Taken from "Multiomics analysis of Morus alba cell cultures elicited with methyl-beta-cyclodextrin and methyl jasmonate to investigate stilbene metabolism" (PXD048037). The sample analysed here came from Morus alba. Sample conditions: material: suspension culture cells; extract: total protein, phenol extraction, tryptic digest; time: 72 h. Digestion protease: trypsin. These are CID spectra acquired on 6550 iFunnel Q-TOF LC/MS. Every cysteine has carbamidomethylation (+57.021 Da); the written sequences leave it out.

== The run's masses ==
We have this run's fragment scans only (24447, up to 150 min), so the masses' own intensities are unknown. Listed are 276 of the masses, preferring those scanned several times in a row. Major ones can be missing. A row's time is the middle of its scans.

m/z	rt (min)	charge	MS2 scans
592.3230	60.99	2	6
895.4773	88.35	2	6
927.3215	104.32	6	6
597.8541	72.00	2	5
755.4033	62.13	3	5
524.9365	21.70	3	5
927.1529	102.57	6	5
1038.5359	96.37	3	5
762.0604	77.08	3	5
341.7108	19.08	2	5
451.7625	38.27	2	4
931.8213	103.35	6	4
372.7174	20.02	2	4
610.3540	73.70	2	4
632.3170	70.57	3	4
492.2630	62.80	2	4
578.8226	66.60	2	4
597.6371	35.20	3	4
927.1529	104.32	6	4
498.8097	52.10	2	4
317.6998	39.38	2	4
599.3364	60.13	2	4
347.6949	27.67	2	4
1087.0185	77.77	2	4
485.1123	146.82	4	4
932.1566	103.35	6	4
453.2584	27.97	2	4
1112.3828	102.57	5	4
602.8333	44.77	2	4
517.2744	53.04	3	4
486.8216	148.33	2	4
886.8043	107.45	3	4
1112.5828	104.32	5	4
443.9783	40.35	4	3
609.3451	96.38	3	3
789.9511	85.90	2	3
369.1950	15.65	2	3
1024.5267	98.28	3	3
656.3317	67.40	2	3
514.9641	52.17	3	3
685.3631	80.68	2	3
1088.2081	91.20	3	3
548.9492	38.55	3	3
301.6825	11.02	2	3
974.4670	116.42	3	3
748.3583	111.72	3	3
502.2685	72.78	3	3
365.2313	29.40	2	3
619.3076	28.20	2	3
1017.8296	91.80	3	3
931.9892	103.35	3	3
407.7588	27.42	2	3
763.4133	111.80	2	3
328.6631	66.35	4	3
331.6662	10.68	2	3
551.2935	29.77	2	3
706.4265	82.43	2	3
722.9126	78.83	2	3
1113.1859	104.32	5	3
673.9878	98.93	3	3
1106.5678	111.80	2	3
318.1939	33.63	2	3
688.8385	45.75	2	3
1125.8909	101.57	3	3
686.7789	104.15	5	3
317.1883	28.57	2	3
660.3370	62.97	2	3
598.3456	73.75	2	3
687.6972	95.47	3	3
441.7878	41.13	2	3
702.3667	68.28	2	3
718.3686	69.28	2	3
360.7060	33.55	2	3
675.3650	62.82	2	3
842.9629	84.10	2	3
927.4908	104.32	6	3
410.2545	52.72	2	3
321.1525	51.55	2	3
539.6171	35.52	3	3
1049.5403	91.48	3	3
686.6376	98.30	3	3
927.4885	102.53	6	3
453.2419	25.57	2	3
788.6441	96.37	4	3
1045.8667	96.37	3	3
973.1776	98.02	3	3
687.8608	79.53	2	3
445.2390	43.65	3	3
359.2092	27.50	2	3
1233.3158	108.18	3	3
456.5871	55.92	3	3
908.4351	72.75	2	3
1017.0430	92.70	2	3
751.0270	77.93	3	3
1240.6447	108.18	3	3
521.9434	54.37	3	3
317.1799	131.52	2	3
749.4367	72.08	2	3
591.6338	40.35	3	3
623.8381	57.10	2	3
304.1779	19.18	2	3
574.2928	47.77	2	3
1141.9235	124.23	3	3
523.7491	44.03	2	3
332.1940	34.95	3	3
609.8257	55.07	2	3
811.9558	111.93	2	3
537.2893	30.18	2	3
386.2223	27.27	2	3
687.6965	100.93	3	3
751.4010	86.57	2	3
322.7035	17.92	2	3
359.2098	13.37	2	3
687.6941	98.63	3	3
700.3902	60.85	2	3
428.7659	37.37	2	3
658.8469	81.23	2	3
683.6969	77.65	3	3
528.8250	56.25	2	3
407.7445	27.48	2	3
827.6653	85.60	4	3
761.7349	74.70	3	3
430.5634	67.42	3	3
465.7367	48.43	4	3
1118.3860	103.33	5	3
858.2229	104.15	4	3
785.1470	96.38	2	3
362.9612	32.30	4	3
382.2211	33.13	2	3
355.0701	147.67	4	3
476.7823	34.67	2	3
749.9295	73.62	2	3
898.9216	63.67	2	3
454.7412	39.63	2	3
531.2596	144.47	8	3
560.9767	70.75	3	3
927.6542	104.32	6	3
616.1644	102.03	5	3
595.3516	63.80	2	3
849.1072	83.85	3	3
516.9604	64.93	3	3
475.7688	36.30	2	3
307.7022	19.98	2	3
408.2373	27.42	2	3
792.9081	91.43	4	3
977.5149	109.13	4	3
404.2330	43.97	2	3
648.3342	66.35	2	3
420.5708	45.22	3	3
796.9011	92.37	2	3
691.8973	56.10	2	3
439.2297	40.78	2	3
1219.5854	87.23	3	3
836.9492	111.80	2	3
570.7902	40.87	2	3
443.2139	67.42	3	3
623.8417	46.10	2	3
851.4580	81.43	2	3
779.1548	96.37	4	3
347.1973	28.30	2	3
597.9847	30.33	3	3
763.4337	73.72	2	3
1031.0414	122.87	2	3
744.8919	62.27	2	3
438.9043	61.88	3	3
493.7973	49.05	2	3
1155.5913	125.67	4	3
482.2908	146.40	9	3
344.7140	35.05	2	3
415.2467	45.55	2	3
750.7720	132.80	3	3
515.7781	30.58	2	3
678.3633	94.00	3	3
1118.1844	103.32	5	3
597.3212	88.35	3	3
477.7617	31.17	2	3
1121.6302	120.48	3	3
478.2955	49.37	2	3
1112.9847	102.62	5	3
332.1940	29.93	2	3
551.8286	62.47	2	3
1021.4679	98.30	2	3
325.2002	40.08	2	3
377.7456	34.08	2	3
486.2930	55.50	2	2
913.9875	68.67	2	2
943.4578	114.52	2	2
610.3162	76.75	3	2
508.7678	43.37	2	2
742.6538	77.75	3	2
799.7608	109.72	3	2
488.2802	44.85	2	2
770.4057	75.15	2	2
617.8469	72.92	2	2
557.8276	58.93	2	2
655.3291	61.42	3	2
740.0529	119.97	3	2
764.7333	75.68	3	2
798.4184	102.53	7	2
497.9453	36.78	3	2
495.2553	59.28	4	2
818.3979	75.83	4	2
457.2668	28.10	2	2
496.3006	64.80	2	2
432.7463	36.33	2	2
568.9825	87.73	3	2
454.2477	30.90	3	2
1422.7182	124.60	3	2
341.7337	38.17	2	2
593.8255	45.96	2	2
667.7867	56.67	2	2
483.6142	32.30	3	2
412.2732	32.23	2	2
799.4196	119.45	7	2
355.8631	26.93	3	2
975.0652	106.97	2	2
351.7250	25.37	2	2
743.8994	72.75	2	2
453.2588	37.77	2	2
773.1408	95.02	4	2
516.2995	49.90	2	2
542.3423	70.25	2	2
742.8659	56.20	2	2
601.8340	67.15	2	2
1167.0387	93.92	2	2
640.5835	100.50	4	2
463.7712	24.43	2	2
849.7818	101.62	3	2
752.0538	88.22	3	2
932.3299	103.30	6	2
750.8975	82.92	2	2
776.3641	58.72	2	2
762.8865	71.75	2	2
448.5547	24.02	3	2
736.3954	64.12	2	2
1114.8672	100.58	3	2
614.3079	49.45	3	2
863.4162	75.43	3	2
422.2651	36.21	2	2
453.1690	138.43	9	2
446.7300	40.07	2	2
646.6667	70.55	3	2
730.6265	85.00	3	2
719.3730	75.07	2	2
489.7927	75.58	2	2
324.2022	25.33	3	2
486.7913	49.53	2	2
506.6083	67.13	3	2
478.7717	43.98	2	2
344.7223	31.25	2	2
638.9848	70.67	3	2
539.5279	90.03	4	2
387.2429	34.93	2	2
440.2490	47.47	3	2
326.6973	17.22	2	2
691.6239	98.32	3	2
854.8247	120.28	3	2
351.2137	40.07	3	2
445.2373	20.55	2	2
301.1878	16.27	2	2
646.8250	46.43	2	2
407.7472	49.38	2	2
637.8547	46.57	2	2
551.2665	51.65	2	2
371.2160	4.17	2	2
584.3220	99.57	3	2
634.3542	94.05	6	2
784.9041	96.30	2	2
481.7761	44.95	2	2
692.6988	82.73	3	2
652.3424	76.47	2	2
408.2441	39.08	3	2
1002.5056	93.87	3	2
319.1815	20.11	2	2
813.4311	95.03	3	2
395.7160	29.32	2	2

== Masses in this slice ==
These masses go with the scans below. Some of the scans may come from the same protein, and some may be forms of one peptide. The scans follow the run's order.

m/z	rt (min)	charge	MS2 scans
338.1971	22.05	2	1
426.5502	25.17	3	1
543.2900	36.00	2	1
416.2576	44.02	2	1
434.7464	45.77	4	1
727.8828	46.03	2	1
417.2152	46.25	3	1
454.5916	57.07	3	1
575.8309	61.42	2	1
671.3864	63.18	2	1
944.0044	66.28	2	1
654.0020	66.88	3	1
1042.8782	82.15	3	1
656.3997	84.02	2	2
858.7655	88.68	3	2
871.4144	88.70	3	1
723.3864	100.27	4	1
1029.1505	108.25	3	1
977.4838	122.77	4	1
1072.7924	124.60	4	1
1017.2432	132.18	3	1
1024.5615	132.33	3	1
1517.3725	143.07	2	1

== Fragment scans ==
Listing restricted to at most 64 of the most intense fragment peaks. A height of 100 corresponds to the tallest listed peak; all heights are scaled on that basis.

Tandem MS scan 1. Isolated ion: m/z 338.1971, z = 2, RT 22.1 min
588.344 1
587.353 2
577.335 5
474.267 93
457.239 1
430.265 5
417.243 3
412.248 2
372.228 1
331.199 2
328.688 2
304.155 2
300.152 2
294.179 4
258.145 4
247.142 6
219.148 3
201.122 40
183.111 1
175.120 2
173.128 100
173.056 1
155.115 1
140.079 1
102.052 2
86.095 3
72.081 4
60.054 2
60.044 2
Best hit: no peptide assigned

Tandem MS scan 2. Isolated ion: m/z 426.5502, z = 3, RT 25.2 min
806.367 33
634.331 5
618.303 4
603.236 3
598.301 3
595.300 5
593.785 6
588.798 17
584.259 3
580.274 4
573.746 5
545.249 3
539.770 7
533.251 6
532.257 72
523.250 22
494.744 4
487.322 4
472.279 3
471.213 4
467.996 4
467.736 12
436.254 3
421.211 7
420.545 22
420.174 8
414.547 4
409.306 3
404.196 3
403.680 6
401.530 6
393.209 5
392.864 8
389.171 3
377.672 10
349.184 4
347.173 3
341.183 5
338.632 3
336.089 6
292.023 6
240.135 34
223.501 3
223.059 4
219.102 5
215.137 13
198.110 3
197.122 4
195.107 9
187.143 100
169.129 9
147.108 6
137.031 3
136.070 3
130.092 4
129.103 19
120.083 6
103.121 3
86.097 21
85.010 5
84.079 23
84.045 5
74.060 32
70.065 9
Best hit: TLEKPDGGEFGK
P(correct): 90%
Protein: Aconitate hydratase (L484_026617, W9T0N0, Morus notabilis)
Ions assigned: 74.060 -> y1++ +K, 806.367 -> y8, 403.680 -> y8++, 467.736 -> y9++ +K, 532.257 -> y10++ +E, 588.798 -> y11++ +L, 215.137 -> b2 +TL, 472.279 -> b4 +EK, 129.103 -> y1-H2O, 523.250 -> y10-H2O++, 187.143 -> a2, 420.545 -> precursor-H2O+++, 341.183 -> internal KPD, 603.236 -> internal PDGGEF, 70.065 -> Imm-P, 84.045 -> Imm-E-H2O, 84.079 -> Imm-K-NH3, 86.097 -> Imm-L/I, 120.083 -> Imm-F

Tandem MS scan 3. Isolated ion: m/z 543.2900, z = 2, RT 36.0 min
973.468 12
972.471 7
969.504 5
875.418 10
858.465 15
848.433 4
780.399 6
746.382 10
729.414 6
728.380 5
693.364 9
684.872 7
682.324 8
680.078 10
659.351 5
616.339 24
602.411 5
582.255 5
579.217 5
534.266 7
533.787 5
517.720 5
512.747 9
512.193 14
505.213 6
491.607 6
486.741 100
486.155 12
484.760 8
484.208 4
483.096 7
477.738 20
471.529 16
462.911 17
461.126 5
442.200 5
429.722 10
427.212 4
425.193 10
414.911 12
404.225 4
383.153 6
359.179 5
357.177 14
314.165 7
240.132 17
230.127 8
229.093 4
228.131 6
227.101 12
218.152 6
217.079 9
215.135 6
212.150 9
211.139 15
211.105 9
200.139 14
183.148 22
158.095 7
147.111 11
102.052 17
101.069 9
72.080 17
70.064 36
Best hit: LPESSPAWAK
P(correct): 90%
Protein: 2-keto-3-deoxy-L-rhamnonate aldolase (L484_001702, W9QTL7, Morus notabilis)
Ions assigned: 147.111 -> y1 +K, 218.152 -> y2 +A, 404.225 -> y3 +W, 659.351 -> y6 +SPA, 746.382 -> y7 +S, 875.418 -> y8 +E, 972.471 -> y9 +P, 486.741 -> y9++, 211.139 -> b2 +LP, 427.212 -> b4 +ES, 682.324 -> b7 +SPA, 200.139 -> y2-H2O, 728.380 -> y7-H2O, 477.738 -> y9-H2O++, 183.148 -> a2, 534.266 -> precursor-H2O++, 70.064 -> Imm-P

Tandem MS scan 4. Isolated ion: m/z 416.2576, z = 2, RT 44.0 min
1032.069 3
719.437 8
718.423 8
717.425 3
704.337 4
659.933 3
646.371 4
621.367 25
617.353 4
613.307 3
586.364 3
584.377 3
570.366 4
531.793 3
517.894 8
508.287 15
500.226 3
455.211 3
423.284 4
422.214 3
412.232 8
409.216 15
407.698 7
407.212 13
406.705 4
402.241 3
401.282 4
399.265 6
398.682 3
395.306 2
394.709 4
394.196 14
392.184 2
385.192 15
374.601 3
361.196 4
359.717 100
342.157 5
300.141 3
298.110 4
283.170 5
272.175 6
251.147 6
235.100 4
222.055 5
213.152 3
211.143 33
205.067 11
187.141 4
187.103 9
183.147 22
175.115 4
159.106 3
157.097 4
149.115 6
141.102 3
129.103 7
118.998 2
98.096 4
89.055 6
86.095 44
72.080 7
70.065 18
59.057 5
Best hit: LPLVYAR
P(correct): 99%
Protein: Subtilisin-like protease (L484_008170, W9SXT6, Morus notabilis)
Ions assigned: 409.216 -> y3 +YAR, 508.287 -> y4 +V, 621.367 -> y5 +L, 718.423 -> y6 +P, 359.717 -> y6++, 211.143 -> b2 +LP, 586.364 -> b5 +LVY, 183.147 -> a2, 70.065 -> Imm-P, 72.080 -> Imm-V, 86.095 -> Imm-L/I

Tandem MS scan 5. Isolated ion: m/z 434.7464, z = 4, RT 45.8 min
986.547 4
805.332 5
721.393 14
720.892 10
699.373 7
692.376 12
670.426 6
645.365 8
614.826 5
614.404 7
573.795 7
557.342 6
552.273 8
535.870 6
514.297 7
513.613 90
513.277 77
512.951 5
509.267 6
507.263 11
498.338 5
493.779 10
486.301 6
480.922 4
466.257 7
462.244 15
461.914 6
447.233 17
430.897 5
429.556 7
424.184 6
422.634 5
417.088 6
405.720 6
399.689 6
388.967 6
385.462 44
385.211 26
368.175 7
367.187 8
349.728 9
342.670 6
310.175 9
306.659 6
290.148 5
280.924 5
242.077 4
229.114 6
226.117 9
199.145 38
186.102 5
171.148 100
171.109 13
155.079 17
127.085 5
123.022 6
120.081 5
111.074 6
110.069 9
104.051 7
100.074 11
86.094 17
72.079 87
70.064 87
Best hit: VVPGPGDKPMIVVHYK
P(correct): 90%
Protein: a variant or close relative of Heat shock 70 kDa protein 4 (L484_026318, W9R8D4, Morus notabilis)
Ions assigned: 310.175 -> y2 +YK, 447.233 -> y3 +H, 645.365 -> y5 +VV, 986.547 -> y8 +PMI, 493.779 -> y8++, 692.376 -> y12++, 461.914 -> y12+++, 720.892 -> y13++ +G, 480.922 -> y13+++, 513.277 -> y14+++ +P, 385.211 -> y14++++, 199.145 -> b2 +VV, 171.148 -> a2, 127.085 -> internal PG-CO, 155.079 -> internal PG, 424.184 -> internal PGPGD, 552.273 -> internal PGPGDK, 70.064 -> Imm-P, 72.079 -> Imm-V, 86.094 -> Imm-L/I, 104.051 -> Imm-M, 110.069 -> Imm-H, 385.462 -> y14++++ 13C, 513.613 -> y14+++ 13C, 721.393 -> y13++ 13C

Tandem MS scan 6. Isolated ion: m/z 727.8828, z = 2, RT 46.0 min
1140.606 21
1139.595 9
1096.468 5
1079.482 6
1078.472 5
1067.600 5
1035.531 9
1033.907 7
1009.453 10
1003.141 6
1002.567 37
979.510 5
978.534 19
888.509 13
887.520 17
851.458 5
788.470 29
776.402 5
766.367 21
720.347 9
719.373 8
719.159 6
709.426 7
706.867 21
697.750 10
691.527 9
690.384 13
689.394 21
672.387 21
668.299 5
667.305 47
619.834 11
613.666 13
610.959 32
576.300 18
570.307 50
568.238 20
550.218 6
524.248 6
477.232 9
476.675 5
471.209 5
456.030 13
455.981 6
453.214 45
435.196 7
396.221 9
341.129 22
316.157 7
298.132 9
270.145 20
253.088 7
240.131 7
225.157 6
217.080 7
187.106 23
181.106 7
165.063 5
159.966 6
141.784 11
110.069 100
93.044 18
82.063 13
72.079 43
Best hit: SQ[Deamidated]VHDVVLVGGSTR
P(correct): 98%
Protein: a variant or close relative of Heat shock 70 kDa protein 4 (L484_026318, W9R8D4, Morus notabilis)
Ions assigned: 477.232 -> y5, 576.300 -> y6 +V, 689.394 -> y7 +L, 788.470 -> y8 +V, 887.520 -> y9 +V, 1002.567 -> y10 +D, 1139.595 -> y11 +H, 570.307 -> y11++, 619.834 -> y12++ +V, 217.080 -> b2 +SQ[Deamidated], 453.214 -> b4 +VH, 568.238 -> b5 +D, 667.305 -> b6 +V, 766.367 -> b7 +V, 978.534 -> b9 +LV, 1035.531 -> b10 +G, 298.132 -> b3-H2O, 435.196 -> b4-H2O, 550.218 -> b5-H2O, 719.373 -> precursor-NH3++, 72.079 -> Imm-V, 110.069 -> Imm-H

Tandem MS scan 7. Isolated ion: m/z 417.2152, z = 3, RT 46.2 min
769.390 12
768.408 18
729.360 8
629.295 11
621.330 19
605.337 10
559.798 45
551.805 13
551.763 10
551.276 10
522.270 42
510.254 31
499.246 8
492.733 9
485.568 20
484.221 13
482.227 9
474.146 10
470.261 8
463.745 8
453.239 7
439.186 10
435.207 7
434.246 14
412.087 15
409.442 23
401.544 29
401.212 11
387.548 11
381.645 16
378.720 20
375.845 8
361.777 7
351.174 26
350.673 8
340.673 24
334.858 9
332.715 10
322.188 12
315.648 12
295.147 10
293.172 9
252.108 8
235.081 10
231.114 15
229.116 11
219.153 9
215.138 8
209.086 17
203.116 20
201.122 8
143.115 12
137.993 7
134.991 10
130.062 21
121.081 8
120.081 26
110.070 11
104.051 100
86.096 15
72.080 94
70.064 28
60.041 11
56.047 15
Best hit: MVNHFVAEFR
P(correct): 90%
Protein: a variant or close relative of Heat shock 70 kDa protein 4 (L484_026318, W9R8D4, Morus notabilis)
Ions assigned: 322.188 -> y2 +FR, 522.270 -> y4 +AE, 621.330 -> y5 +V, 768.408 -> y6 +F, 453.239 -> y7++ +H, 510.254 -> y8++ +N, 559.798 -> y9++ +V, 231.114 -> b2 +MV, 482.227 -> b4 +NH, 629.295 -> b5 +F, 551.276 -> y9-NH3++, 252.108 -> internal NH, 72.080 -> Imm-V, 104.051 -> Imm-M, 110.070 -> Imm-H, 120.081 -> Imm-F

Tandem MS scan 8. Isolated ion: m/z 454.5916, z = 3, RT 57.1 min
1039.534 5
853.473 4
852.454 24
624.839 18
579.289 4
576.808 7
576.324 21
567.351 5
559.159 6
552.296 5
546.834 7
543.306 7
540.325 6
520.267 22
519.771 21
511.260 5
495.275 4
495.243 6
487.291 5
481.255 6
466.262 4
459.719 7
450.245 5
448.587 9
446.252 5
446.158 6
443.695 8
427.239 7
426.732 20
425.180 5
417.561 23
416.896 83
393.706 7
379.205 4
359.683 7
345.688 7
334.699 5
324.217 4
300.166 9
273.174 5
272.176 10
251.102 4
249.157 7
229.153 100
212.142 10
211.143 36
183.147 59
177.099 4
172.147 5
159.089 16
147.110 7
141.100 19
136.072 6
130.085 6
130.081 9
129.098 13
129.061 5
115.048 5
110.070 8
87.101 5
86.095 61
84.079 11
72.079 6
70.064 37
Best hit: LPLWPSHEAALK
P(correct): 90%
Protein: fructokinase (L484_002798, W9SXQ4, Morus notabilis)
Ions assigned: 147.110 -> y1 +K, 852.454 -> y8, 426.732 -> y8++, 519.771 -> y9++ +W, 624.839 -> y11++ +PL, 416.896 -> y11+++, 211.143 -> b2 +LP, 130.085 -> y1-NH3, 511.260 -> y9-NH3++, 183.147 -> a2, 448.587 -> precursor-H2O+++, 425.180 -> internal SHEA, 70.064 -> Imm-P, 86.095 -> Imm-L/I, 110.070 -> Imm-H, 159.089 -> Imm-W

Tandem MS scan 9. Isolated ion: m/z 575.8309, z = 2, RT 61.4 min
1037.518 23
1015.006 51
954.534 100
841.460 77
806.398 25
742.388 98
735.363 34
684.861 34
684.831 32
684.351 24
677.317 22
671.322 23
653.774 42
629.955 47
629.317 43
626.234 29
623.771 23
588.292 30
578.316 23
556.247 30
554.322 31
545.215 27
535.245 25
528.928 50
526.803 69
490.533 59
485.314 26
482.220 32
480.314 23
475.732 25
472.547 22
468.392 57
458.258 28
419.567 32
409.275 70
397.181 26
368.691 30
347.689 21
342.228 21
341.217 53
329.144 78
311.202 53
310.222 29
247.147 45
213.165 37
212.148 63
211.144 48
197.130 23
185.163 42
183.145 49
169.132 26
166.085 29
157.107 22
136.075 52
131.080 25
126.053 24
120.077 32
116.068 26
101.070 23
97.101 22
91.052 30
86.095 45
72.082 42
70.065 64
Best hit: VPLVAAYVYR
P(correct): 90%
Protein: Citrate synthase (L484_016835, W9QEE8, Morus notabilis)
Ions assigned: 742.388 -> y6, 841.460 -> y7 +V, 954.534 -> y8 +L, 197.130 -> b2 +VP, 409.275 -> b4 +LV, 480.314 -> b5 +A, 157.107 -> y1-H2O, 169.132 -> a2, 70.065 -> Imm-P, 72.082 -> Imm-V, 86.095 -> Imm-L/I, 136.075 -> Imm-Y

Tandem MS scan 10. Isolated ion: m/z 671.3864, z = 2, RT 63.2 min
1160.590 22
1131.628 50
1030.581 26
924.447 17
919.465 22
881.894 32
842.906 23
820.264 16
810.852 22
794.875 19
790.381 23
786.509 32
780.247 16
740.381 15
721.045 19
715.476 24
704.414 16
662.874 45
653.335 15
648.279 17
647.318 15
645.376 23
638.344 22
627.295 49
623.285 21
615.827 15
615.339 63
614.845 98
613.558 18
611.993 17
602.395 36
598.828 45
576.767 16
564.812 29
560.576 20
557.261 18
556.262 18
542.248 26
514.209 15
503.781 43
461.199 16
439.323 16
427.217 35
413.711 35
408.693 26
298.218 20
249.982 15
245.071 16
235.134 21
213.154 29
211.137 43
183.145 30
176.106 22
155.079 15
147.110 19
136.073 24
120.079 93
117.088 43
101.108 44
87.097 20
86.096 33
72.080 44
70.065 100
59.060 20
Best hit: LPTDEALLTQIK
P(correct): 99%
Protein: Eukaryotic translation initiation factor 5A-4 (L484_015725, W9S0D7, Morus notabilis)
Ions assigned: 147.110 -> y1 +K, 602.395 -> y5, 715.476 -> y6 +L, 786.509 -> y7 +A, 1030.581 -> y9 +DE, 1131.628 -> y10 +T, 614.845 -> y11++ +P, 427.217 -> b4, 556.262 -> b5 +E, 627.295 -> b6 +A, 740.381 -> b7 +L, 662.874 -> precursor-NH3++, 70.065 -> Imm-P, 86.096 -> Imm-L/I, 101.108 -> Imm-K

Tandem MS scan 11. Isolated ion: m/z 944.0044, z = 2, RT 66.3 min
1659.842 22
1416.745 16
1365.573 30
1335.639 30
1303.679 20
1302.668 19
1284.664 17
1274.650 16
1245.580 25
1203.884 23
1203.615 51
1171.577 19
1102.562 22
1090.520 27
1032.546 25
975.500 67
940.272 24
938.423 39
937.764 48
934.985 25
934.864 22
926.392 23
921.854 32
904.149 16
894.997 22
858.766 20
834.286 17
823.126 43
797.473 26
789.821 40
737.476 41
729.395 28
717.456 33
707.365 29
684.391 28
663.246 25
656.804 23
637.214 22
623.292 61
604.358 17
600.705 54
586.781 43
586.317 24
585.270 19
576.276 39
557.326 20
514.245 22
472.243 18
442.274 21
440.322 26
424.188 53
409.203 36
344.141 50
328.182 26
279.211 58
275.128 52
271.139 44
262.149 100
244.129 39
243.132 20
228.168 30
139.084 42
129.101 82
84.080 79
Best hit: VKDELVLDGSDIELVSR
P(correct): 99%
Protein: 60S ribosomal protein L9 (L484_000672, W9SMP3, Morus notabilis)
Ions assigned: 262.149 -> y2 +SR, 975.500 -> y9, 1090.520 -> y10 +D, 1203.615 -> y11 +L, 1302.668 -> y12 +V, 1659.842 -> y15 +DEL, 228.168 -> b2 +VK, 472.243 -> b4 +DE, 684.391 -> b6 +LV, 797.473 -> b7 +L, 1171.577 -> b11, 1284.664 -> b12 +I, 707.365 -> b13++ +E, 586.317 -> y5-NH3, 934.985 -> precursor-H2O++, 328.182 -> internal VLD, 84.080 -> Imm-K-NH3, 1303.679 -> y12 13C

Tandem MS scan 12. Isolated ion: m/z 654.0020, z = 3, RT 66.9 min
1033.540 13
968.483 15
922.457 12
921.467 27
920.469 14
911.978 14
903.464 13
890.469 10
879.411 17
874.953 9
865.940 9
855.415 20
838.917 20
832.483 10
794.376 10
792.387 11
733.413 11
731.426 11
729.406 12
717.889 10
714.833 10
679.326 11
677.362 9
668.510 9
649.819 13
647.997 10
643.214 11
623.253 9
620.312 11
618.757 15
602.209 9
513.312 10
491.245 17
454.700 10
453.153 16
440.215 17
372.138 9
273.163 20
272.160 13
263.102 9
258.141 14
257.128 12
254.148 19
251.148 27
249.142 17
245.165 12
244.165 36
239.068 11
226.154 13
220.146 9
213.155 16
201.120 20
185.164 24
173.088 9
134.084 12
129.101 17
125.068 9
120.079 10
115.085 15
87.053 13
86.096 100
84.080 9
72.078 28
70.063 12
Best hit: HLNLDFDLISDETSGKR
P(correct): 90%
Protein: a variant or close relative of 60S ribosomal protein L9 (L484_000672, W9SMP3, Morus notabilis)
Ions assigned: 677.362 -> y6, 792.387 -> y7 +D, 879.411 -> y8 +S, 440.215 -> y8++, 911.978 -> y16++, 251.148 -> b2 +HL, 855.415 -> b7, 968.483 -> b8 +L, 903.464 -> y16-NH3++, 647.997 -> precursor-H2O+++, 84.080 -> Imm-K-NH3, 86.096 -> Imm-L/I, 120.079 -> Imm-F

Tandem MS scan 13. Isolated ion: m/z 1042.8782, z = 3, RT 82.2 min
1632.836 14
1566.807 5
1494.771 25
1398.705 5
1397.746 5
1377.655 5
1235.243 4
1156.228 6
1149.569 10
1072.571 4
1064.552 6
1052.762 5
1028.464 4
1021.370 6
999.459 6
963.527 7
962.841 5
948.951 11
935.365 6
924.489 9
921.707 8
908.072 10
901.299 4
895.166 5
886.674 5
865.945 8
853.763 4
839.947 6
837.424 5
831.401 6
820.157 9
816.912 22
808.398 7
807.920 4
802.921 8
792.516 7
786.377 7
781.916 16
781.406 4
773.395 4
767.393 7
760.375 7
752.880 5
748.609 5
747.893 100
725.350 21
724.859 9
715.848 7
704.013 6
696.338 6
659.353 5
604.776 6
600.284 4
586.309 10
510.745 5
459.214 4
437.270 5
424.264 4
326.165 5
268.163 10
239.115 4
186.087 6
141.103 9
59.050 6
Best hit: LAGDPNLHFVESPALAPPEVQIDLAEQQK
P(correct): 90%
Protein: a variant or close relative of GTP-binding nuclear protein (L484_025645, W9RXL6, Morus notabilis)
Ions assigned: 1072.571 -> y9, 586.309 -> y10++ +V, 1397.746 -> y12 +PE, 1494.771 -> y13 +P, 747.893 -> y13++, 839.947 -> y15++ +LA, 1064.552 -> b10, 1377.655 -> b13 +ESP, 724.859 -> b14++ +A, 781.406 -> b15++ +L, 1632.836 -> b16 +A, 816.912 -> b16++, 715.848 -> b14-H2O++, 807.920 -> b16-H2O++, 808.398 -> b16-NH3++

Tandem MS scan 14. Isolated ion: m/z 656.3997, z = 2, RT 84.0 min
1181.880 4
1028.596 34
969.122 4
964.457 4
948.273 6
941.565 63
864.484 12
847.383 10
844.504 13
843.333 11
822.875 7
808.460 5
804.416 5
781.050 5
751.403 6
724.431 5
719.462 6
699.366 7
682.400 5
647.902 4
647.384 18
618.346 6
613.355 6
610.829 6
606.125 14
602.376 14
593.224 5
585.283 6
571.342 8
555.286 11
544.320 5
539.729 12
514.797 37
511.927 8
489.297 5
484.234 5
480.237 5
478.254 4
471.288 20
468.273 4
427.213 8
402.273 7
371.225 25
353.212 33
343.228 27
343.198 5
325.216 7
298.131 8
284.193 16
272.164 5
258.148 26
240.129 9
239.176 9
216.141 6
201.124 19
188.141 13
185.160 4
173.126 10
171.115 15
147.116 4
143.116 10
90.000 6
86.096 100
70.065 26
Best hit: LGISPE[Methyl]IVSALAK
P(correct): 70%
Protein: DEAD-box ATP-dependent RNA helicase 53 (L484_017721, W9T057, Morus notabilis), if the peptide is right
Ions assigned: 402.273 -> y4, 489.297 -> y5 +S, 844.504 -> y8 +E[Methyl]IV, 941.565 -> y9 +P, 471.288 -> y9++, 1028.596 -> y10 +S, 514.797 -> y10++, 571.342 -> y11++ +I, 171.115 -> b2 +LG, 284.193 -> b3 +I, 371.225 -> b4 +S, 468.273 -> b5 +P, 724.431 -> b7 +E[Methyl]I, 201.124 -> y2-NH3, 353.212 -> b4-H2O, 143.116 -> a2, 647.384 -> precursor-H2O++, 343.198 -> internal SALA, 70.065 -> Imm-P, 86.096 -> Imm-L/I

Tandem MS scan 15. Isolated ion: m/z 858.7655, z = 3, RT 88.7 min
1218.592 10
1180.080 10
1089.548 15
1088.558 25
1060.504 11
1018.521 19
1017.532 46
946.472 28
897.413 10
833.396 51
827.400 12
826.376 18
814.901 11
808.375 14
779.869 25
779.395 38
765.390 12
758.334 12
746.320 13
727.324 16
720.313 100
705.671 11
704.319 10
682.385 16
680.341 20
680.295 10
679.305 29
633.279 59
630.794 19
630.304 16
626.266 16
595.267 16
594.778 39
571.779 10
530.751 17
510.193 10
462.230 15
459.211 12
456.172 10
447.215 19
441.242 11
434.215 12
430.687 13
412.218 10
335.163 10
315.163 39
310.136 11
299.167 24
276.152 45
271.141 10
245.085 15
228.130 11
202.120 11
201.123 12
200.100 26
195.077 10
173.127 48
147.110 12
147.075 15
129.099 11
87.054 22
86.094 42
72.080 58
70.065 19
Best hit: SINPDEAVAYGAAVQAAILSGEGNEK
P(correct): 99%
Protein: Heat shock 70 kDa protein 4 (L484_026318, W9R8D4, Morus notabilis)
Ions assigned: 147.110 -> y1 +K, 276.152 -> y2 +E, 447.215 -> y4 +GN, 633.279 -> y6 +GE, 720.313 -> y7 +S, 833.396 -> y8 +L, 946.472 -> y9 +I, 1017.532 -> y10 +A, 1088.558 -> y11 +A, 201.123 -> b2 +SI, 315.163 -> b3 +N, 412.218 -> b4 +P, 727.324 -> b7 +DEA, 1060.504 -> b10 +VAY, 808.375 -> b8-H2O, 173.127 -> a2, 200.100 -> internal QA, 271.141 -> internal QAA, 456.172 -> internal NPDE, 70.065 -> Imm-P, 72.080 -> Imm-V, 86.094 -> Imm-L/I, 87.054 -> Imm-N

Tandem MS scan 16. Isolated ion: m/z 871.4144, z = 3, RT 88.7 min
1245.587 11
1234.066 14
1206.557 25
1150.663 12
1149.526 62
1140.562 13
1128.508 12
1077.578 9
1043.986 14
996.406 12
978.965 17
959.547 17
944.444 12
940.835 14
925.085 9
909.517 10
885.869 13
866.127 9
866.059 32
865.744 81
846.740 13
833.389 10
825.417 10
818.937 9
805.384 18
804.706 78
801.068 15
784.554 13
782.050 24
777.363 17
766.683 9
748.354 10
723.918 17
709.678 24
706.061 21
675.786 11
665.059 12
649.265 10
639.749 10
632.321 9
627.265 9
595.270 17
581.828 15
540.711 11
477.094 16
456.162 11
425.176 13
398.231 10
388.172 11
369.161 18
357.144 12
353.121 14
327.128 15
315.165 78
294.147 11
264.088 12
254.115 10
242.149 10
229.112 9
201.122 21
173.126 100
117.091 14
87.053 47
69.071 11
Best hit: unassigned

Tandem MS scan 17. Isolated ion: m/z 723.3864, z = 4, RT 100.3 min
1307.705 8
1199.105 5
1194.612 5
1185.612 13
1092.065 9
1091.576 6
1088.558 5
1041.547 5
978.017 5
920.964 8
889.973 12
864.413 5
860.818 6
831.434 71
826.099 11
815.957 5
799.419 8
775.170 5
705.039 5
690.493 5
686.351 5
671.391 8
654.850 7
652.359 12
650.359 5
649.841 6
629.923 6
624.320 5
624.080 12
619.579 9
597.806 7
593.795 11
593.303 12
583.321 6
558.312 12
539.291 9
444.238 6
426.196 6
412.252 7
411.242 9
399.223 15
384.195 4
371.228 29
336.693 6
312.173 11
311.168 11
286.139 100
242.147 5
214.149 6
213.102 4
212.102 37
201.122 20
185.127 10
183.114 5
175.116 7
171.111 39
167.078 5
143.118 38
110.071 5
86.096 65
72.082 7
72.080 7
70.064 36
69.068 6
Best hit: GLDIPNVDLIIHYELPNSSEIFVHR
P(correct): 99%
Protein: DEAD-box ATP-dependent RNA helicase 53 (L484_017721, W9T057, Morus notabilis)
Ions assigned: 175.116 -> y1 +R, 312.173 -> y2 +H, 411.242 -> y3 +V, 558.312 -> y4 +F, 671.391 -> y5 +I, 444.238 -> y7++ +SE, 1088.558 -> y9 +NS, 1185.612 -> y10 +P, 593.303 -> y10++, 649.841 -> y11++ +L, 864.413 -> y14++ +HYE, 920.964 -> y15++ +I, 1091.576 -> y18++ +DLI, 831.434 -> y21+++ +PNV, 171.111 -> b2 +GL, 286.139 -> b3 +D, 399.223 -> b4 +I, 143.118 -> a2, 371.228 -> a4, 212.102 -> internal PN, 311.168 -> internal PNV, 426.196 -> internal PNVD, 652.359 -> internal PNVDLI, 70.064 -> Imm-P, 72.082 -> Imm-V, 86.096 -> Imm-L/I, 110.071 -> Imm-H

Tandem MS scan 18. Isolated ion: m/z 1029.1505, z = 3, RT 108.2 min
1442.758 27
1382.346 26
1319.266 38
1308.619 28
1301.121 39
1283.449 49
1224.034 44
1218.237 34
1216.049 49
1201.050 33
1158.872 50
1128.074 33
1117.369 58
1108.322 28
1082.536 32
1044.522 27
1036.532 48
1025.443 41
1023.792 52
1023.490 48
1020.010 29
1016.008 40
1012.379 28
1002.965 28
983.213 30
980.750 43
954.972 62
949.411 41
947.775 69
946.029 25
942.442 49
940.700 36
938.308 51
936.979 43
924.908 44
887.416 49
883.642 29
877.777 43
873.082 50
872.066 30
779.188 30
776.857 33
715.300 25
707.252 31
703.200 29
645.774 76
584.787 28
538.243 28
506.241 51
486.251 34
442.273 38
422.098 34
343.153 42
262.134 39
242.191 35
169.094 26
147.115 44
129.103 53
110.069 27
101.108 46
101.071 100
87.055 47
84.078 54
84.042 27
Best hit: none found

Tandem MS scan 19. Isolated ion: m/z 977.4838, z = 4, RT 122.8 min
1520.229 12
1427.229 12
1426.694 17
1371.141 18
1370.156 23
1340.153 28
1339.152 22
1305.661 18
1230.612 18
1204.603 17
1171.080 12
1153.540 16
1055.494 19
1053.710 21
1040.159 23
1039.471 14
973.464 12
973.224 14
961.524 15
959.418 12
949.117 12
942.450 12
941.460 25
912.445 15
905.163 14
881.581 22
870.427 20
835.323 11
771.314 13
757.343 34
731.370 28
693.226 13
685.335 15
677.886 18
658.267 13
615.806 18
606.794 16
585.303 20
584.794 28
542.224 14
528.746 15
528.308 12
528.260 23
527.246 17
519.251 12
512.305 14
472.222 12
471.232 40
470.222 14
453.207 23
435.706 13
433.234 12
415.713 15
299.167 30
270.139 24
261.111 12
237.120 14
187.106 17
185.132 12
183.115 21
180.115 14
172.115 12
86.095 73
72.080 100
Best hit: HAGGFGMVLANLEDSGEELLADSHLLPATMVGQINGDK
P(correct): 90%
Protein: Subtilisin-like protease (L484_008170, W9SXT6, Morus notabilis)
Ions assigned: 731.370 -> y7, 1230.612 -> y12, 615.806 -> y12++, 1204.603 -> y23++, 1305.661 -> y25++ +DS, 1370.156 -> y26++ +E, 1426.694 -> y27++ +L, 470.222 -> b5, 527.246 -> b6 +G, 658.267 -> b7 +M, 757.343 -> b8 +V, 870.427 -> b9 +L, 941.460 -> b10 +A, 471.232 -> b10++, 1055.494 -> b11 +N, 528.260 -> b11++, 584.794 -> b12++ +L, 1339.152 -> b26++, 949.117 -> b28+++ +PA, 606.794 -> y12-H2O++, 519.251 -> b11-H2O++, 973.224 -> precursor-NH3++++, 453.207 -> internal DSHL, 72.080 -> Imm-V, 86.095 -> Imm-L/I

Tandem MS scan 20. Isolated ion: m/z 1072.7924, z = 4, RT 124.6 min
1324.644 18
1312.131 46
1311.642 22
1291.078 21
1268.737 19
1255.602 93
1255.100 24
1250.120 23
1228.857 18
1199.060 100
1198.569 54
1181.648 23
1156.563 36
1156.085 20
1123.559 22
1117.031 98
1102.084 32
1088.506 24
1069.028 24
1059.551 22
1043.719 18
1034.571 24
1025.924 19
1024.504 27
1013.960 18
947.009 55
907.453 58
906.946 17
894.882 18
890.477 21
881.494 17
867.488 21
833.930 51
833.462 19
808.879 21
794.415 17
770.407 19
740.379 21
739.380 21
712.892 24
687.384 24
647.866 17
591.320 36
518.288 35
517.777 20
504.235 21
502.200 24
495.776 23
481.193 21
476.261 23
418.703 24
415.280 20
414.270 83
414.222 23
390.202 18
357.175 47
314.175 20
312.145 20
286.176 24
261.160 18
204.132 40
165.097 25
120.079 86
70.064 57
Best hit: AAIRDPDPVVFLENELLYGESFPVSAEALDSSFCLPIGK, carrying a sodium ion in place of a proton (+21.982 Da) at an undetermined site
P(correct): 40%
Protein: Pyruvate dehydrogenase E1 component subunit beta (L484_017496, W9QLC8, Morus notabilis), if the peptide is right
Ions assigned: 204.132 -> y2 +GK, 414.270 -> y4 +PI, 687.384 -> y6 +CL, 1123.559 -> y10, 808.879 -> y15++, 906.946 -> y17++ +PV, 1088.506 -> y20++ +ESF, 1117.031 -> y21++ +G, 1198.569 -> y22++ +Y, 1255.100 -> y23++ +L, 1311.642 -> y24++ +L, 739.380 -> b7, 1034.571 -> b10 +PVV, 517.777 -> b10++, 1181.648 -> b11 +F, 591.320 -> b11++, 647.866 -> b12++ +L, 833.930 -> b15++ +ENE, 890.477 -> b16++ +L, 947.009 -> b17++ +L, 1156.085 -> b21-H2O++, 1156.563 -> b21-NH3++, 261.160 -> internal FL, 357.175 -> internal LEN, 390.202 -> internal FLE, 70.064 -> Imm-P, 120.079 -> Imm-F, 1199.060 -> y22++ 13C

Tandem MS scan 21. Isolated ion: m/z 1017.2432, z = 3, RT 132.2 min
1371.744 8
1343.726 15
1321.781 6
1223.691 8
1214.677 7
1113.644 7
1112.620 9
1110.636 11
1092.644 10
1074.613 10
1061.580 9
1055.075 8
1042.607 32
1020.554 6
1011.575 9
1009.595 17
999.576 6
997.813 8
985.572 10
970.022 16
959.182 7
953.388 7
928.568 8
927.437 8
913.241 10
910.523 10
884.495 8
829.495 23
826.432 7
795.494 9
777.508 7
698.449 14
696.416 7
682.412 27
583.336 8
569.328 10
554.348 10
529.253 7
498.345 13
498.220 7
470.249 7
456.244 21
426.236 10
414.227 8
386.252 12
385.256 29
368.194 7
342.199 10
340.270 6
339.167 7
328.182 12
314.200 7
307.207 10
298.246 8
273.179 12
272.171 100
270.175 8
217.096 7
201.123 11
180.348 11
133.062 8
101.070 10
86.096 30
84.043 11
Best hit: VQDLLLLDVTPLSQGLETAGGVMTVLIPR at M+1
P(correct): 90%
Protein: a variant or close relative of Heat shock 70 kDa protein 4 (L484_026318, W9R8D4, Morus notabilis)
Ions assigned: 272.171 -> y2 +PR, 385.256 -> y3 +I, 498.345 -> y4 +L, 698.449 -> y6 +TV, 829.495 -> y7 +M, 928.568 -> y8 +V, 985.572 -> y9 +G, 1042.607 -> y10 +G, 1113.644 -> y11 +A, 1214.677 -> y12 +T, 1343.726 -> y13 +E, 970.022 -> y19++, 1020.554 -> y20++ +T, 456.244 -> b4, 569.328 -> b5 +L, 682.412 -> b6 +L, 795.494 -> b7 +L, 910.523 -> b8 +D, 1009.595 -> b9 +V, 1110.636 -> b10 +T, 1061.580 -> y21-NH3++, 201.123 -> internal VT, 342.199 -> internal DLL, 426.236 -> internal PLSQ, 84.043 -> Imm-E-H2O, 86.096 -> Imm-L/I, 101.070 -> Imm-Q

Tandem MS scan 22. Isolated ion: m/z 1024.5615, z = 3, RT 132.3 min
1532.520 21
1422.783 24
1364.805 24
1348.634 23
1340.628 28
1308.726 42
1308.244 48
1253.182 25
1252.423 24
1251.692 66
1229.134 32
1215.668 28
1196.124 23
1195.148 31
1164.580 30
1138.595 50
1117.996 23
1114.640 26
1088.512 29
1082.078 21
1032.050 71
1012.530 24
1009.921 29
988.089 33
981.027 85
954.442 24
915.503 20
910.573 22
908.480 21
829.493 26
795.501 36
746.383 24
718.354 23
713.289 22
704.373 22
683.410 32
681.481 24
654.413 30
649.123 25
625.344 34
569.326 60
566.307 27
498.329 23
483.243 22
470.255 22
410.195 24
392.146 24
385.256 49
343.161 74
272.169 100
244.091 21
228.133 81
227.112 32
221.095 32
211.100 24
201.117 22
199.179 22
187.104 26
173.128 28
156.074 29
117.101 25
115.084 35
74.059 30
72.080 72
Best hit: VQDLLLLDVTPLSLGIETAGGVMTVLIPR, carrying a calcium ion in place of two protons (+37.947 Da) at an undetermined site
P(correct): 20%
Not ruled out: VQDLLLLDVTPLSLGLETAGGVMTVLIPR, carrying a calcium ion in place of two protons (+37.947 Da) at an undetermined site 20%
The sequence fits with Ile and with Leu.
Protein: Heat shock 70 kDa protein 4 (L484_026318, W9R8D4, Morus notabilis), if the peptide is right
Ions assigned (first sequence): 272.169 -> y2 +PR, 385.256 -> y3 +I, 829.493 -> y7, 1032.050 -> y20++, 1308.726 -> y25++, 1422.783 -> y27++ +DL, 228.133 -> b2 +VQ, 343.161 -> b3 +D, 569.326 -> b5 +LL, 795.501 -> b7 +LL, 72.080 -> Imm-V, 74.059 -> Imm-T

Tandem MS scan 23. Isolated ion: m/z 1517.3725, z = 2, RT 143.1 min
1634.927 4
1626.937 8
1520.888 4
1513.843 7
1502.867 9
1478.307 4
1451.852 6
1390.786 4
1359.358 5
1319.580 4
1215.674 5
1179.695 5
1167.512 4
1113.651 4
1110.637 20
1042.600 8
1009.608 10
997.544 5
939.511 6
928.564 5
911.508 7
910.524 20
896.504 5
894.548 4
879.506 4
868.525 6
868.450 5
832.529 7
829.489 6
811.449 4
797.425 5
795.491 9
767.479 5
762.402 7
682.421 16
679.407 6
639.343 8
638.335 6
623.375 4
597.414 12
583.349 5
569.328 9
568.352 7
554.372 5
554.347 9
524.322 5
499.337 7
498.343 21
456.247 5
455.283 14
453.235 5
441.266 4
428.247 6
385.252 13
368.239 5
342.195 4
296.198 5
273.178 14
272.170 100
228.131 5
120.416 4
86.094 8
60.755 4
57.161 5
Best hit: VQDLLLLDVTPLSLGIETAGGVMTVLIPR
P(correct): 50%
Not ruled out: VQDLLLLDVTPLSLGLETAGGVMTVLIPR 50%
The sequence fits with Ile and with Leu.
Protein: Heat shock 70 kDa protein 4 (L484_026318, W9R8D4, Morus notabilis)
Ions assigned (first sequence): 272.170 -> y2 +PR, 385.252 -> y3 +I, 498.343 -> y4 +L, 597.414 -> y5 +V, 829.489 -> y7 +MT, 928.564 -> y8 +V, 1042.600 -> y10 +GG, 1113.651 -> y11 +A, 1513.843 -> y15, 1626.937 -> y16 +L, 228.131 -> b2 +VQ, 456.247 -> b4 +DL, 569.328 -> b5 +L, 682.421 -> b6 +L, 795.491 -> b7 +L, 910.524 -> b8 +D, 1009.608 -> b9 +V, 1110.637 -> b10 +T, 1520.888 -> b14, 1390.786 -> b13-NH3, 1502.867 -> b14-H2O, 428.247 -> a4, 455.283 -> internal DLLL, 86.094 -> Imm-L/I

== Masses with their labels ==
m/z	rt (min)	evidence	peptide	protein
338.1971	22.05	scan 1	unknown	-
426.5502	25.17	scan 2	TLEKPDGGEFGK	Aconitate hydratase (W9T0N0)
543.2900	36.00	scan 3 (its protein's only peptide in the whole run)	LPESSPAWAK	2-keto-3-deoxy-L-rhamnonate aldolase (W9QTL7) (rests on one peptide)
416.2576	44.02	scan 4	LPLVYAR	Subtilisin-like protease (W9SXT6)
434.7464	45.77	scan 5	VVPGPGDKPMIVVHYK	a variant or close relative of Heat shock 70 kDa protein 4 (W9R8D4)
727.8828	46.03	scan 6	SQ[Deamidated]VHDVVLVGGSTR	a variant or close relative of Heat shock 70 kDa protein 4 (W9R8D4)
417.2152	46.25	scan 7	MVNHFVAEFR	a variant or close relative of Heat shock 70 kDa protein 4 (W9R8D4)
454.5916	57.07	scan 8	LPLWPSHEAALK	fructokinase (W9SXQ4)
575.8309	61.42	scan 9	VPLVAAYVYR	Citrate synthase (W9QEE8)
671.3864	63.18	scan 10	LPTDEALLTQIK	Eukaryotic translation initiation factor 5A-4 (W9S0D7)
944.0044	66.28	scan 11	VKDELVLDGSDIELVSR	60S ribosomal protein L9 (W9SMP3)
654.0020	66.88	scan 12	HLNLDFDLISDETSGKR	a variant or close relative of 60S ribosomal protein L9 (W9SMP3)
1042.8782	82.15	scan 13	LAGDPNLHFVESPALAPPEVQIDLAEQQK	a variant or close relative of GTP-binding nuclear protein (W9RXL6)
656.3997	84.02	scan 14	LGISPE[Methyl]IVSALAK (uncertain)	DEAD-box ATP-dependent RNA helicase 53 (W9T057), if the peptide is right
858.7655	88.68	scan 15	SINPDEAVAYGAAVQAAILSGEGNEK	Heat shock 70 kDa protein 4 (W9R8D4)
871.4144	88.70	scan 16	unknown	-
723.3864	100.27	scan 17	GLDIPNVDLIIHYELPNSSEIFVHR	DEAD-box ATP-dependent RNA helicase 53 (W9T057)
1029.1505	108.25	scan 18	unknown	-
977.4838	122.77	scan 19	HAGGFGMVLANLEDSGEELLADSHLLPATMVGQINGDK	Subtilisin-like protease (W9SXT6)
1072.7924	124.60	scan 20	AAIRDPDPVVFLENELLYGESFPVSAEALDSSFCLPIGK plus a sodium ion in place of a proton (+21.982 Da), site not determined (only a guess)	Pyruvate dehydrogenase E1 component subunit beta (W9QLC8), if the peptide is right
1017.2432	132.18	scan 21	VQDLLLLDVTPLSQGLETAGGVMTVLIPR at M+1	a variant or close relative of Heat shock 70 kDa protein 4 (W9R8D4)
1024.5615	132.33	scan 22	VQDLLLLDVTPLSLGIETAGGVMTVLIPR plus a calcium ion in place of two protons (+37.947 Da), site not determined (only a guess)	Heat shock 70 kDa protein 4 (W9R8D4), if the peptide is right
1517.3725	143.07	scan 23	VQDLLLLDVTPLSLGIETAGGVMTVLIPR (I or L uncertain)	Heat shock 70 kDa protein 4 (W9R8D4)

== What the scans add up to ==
- Scans 4 and 19: 2 peptides of Subtilisin-like protease (L484_008170, W9SXT6, Morus notabilis). These scans cover residues 425-431 and 471-508 of its 826 residues.
- Scans 5, 6, 7, 15, 21 and 23: 6 peptides of Heat shock 70 kDa protein 4 (L484_026318, W9R8D4, Morus notabilis) or of its close relatives. Scan 22 may belong here too.
- Scans 11 and 12: 2 peptides of 60S ribosomal protein L9 (L484_000672, W9SMP3, Morus notabilis) or of its close relatives.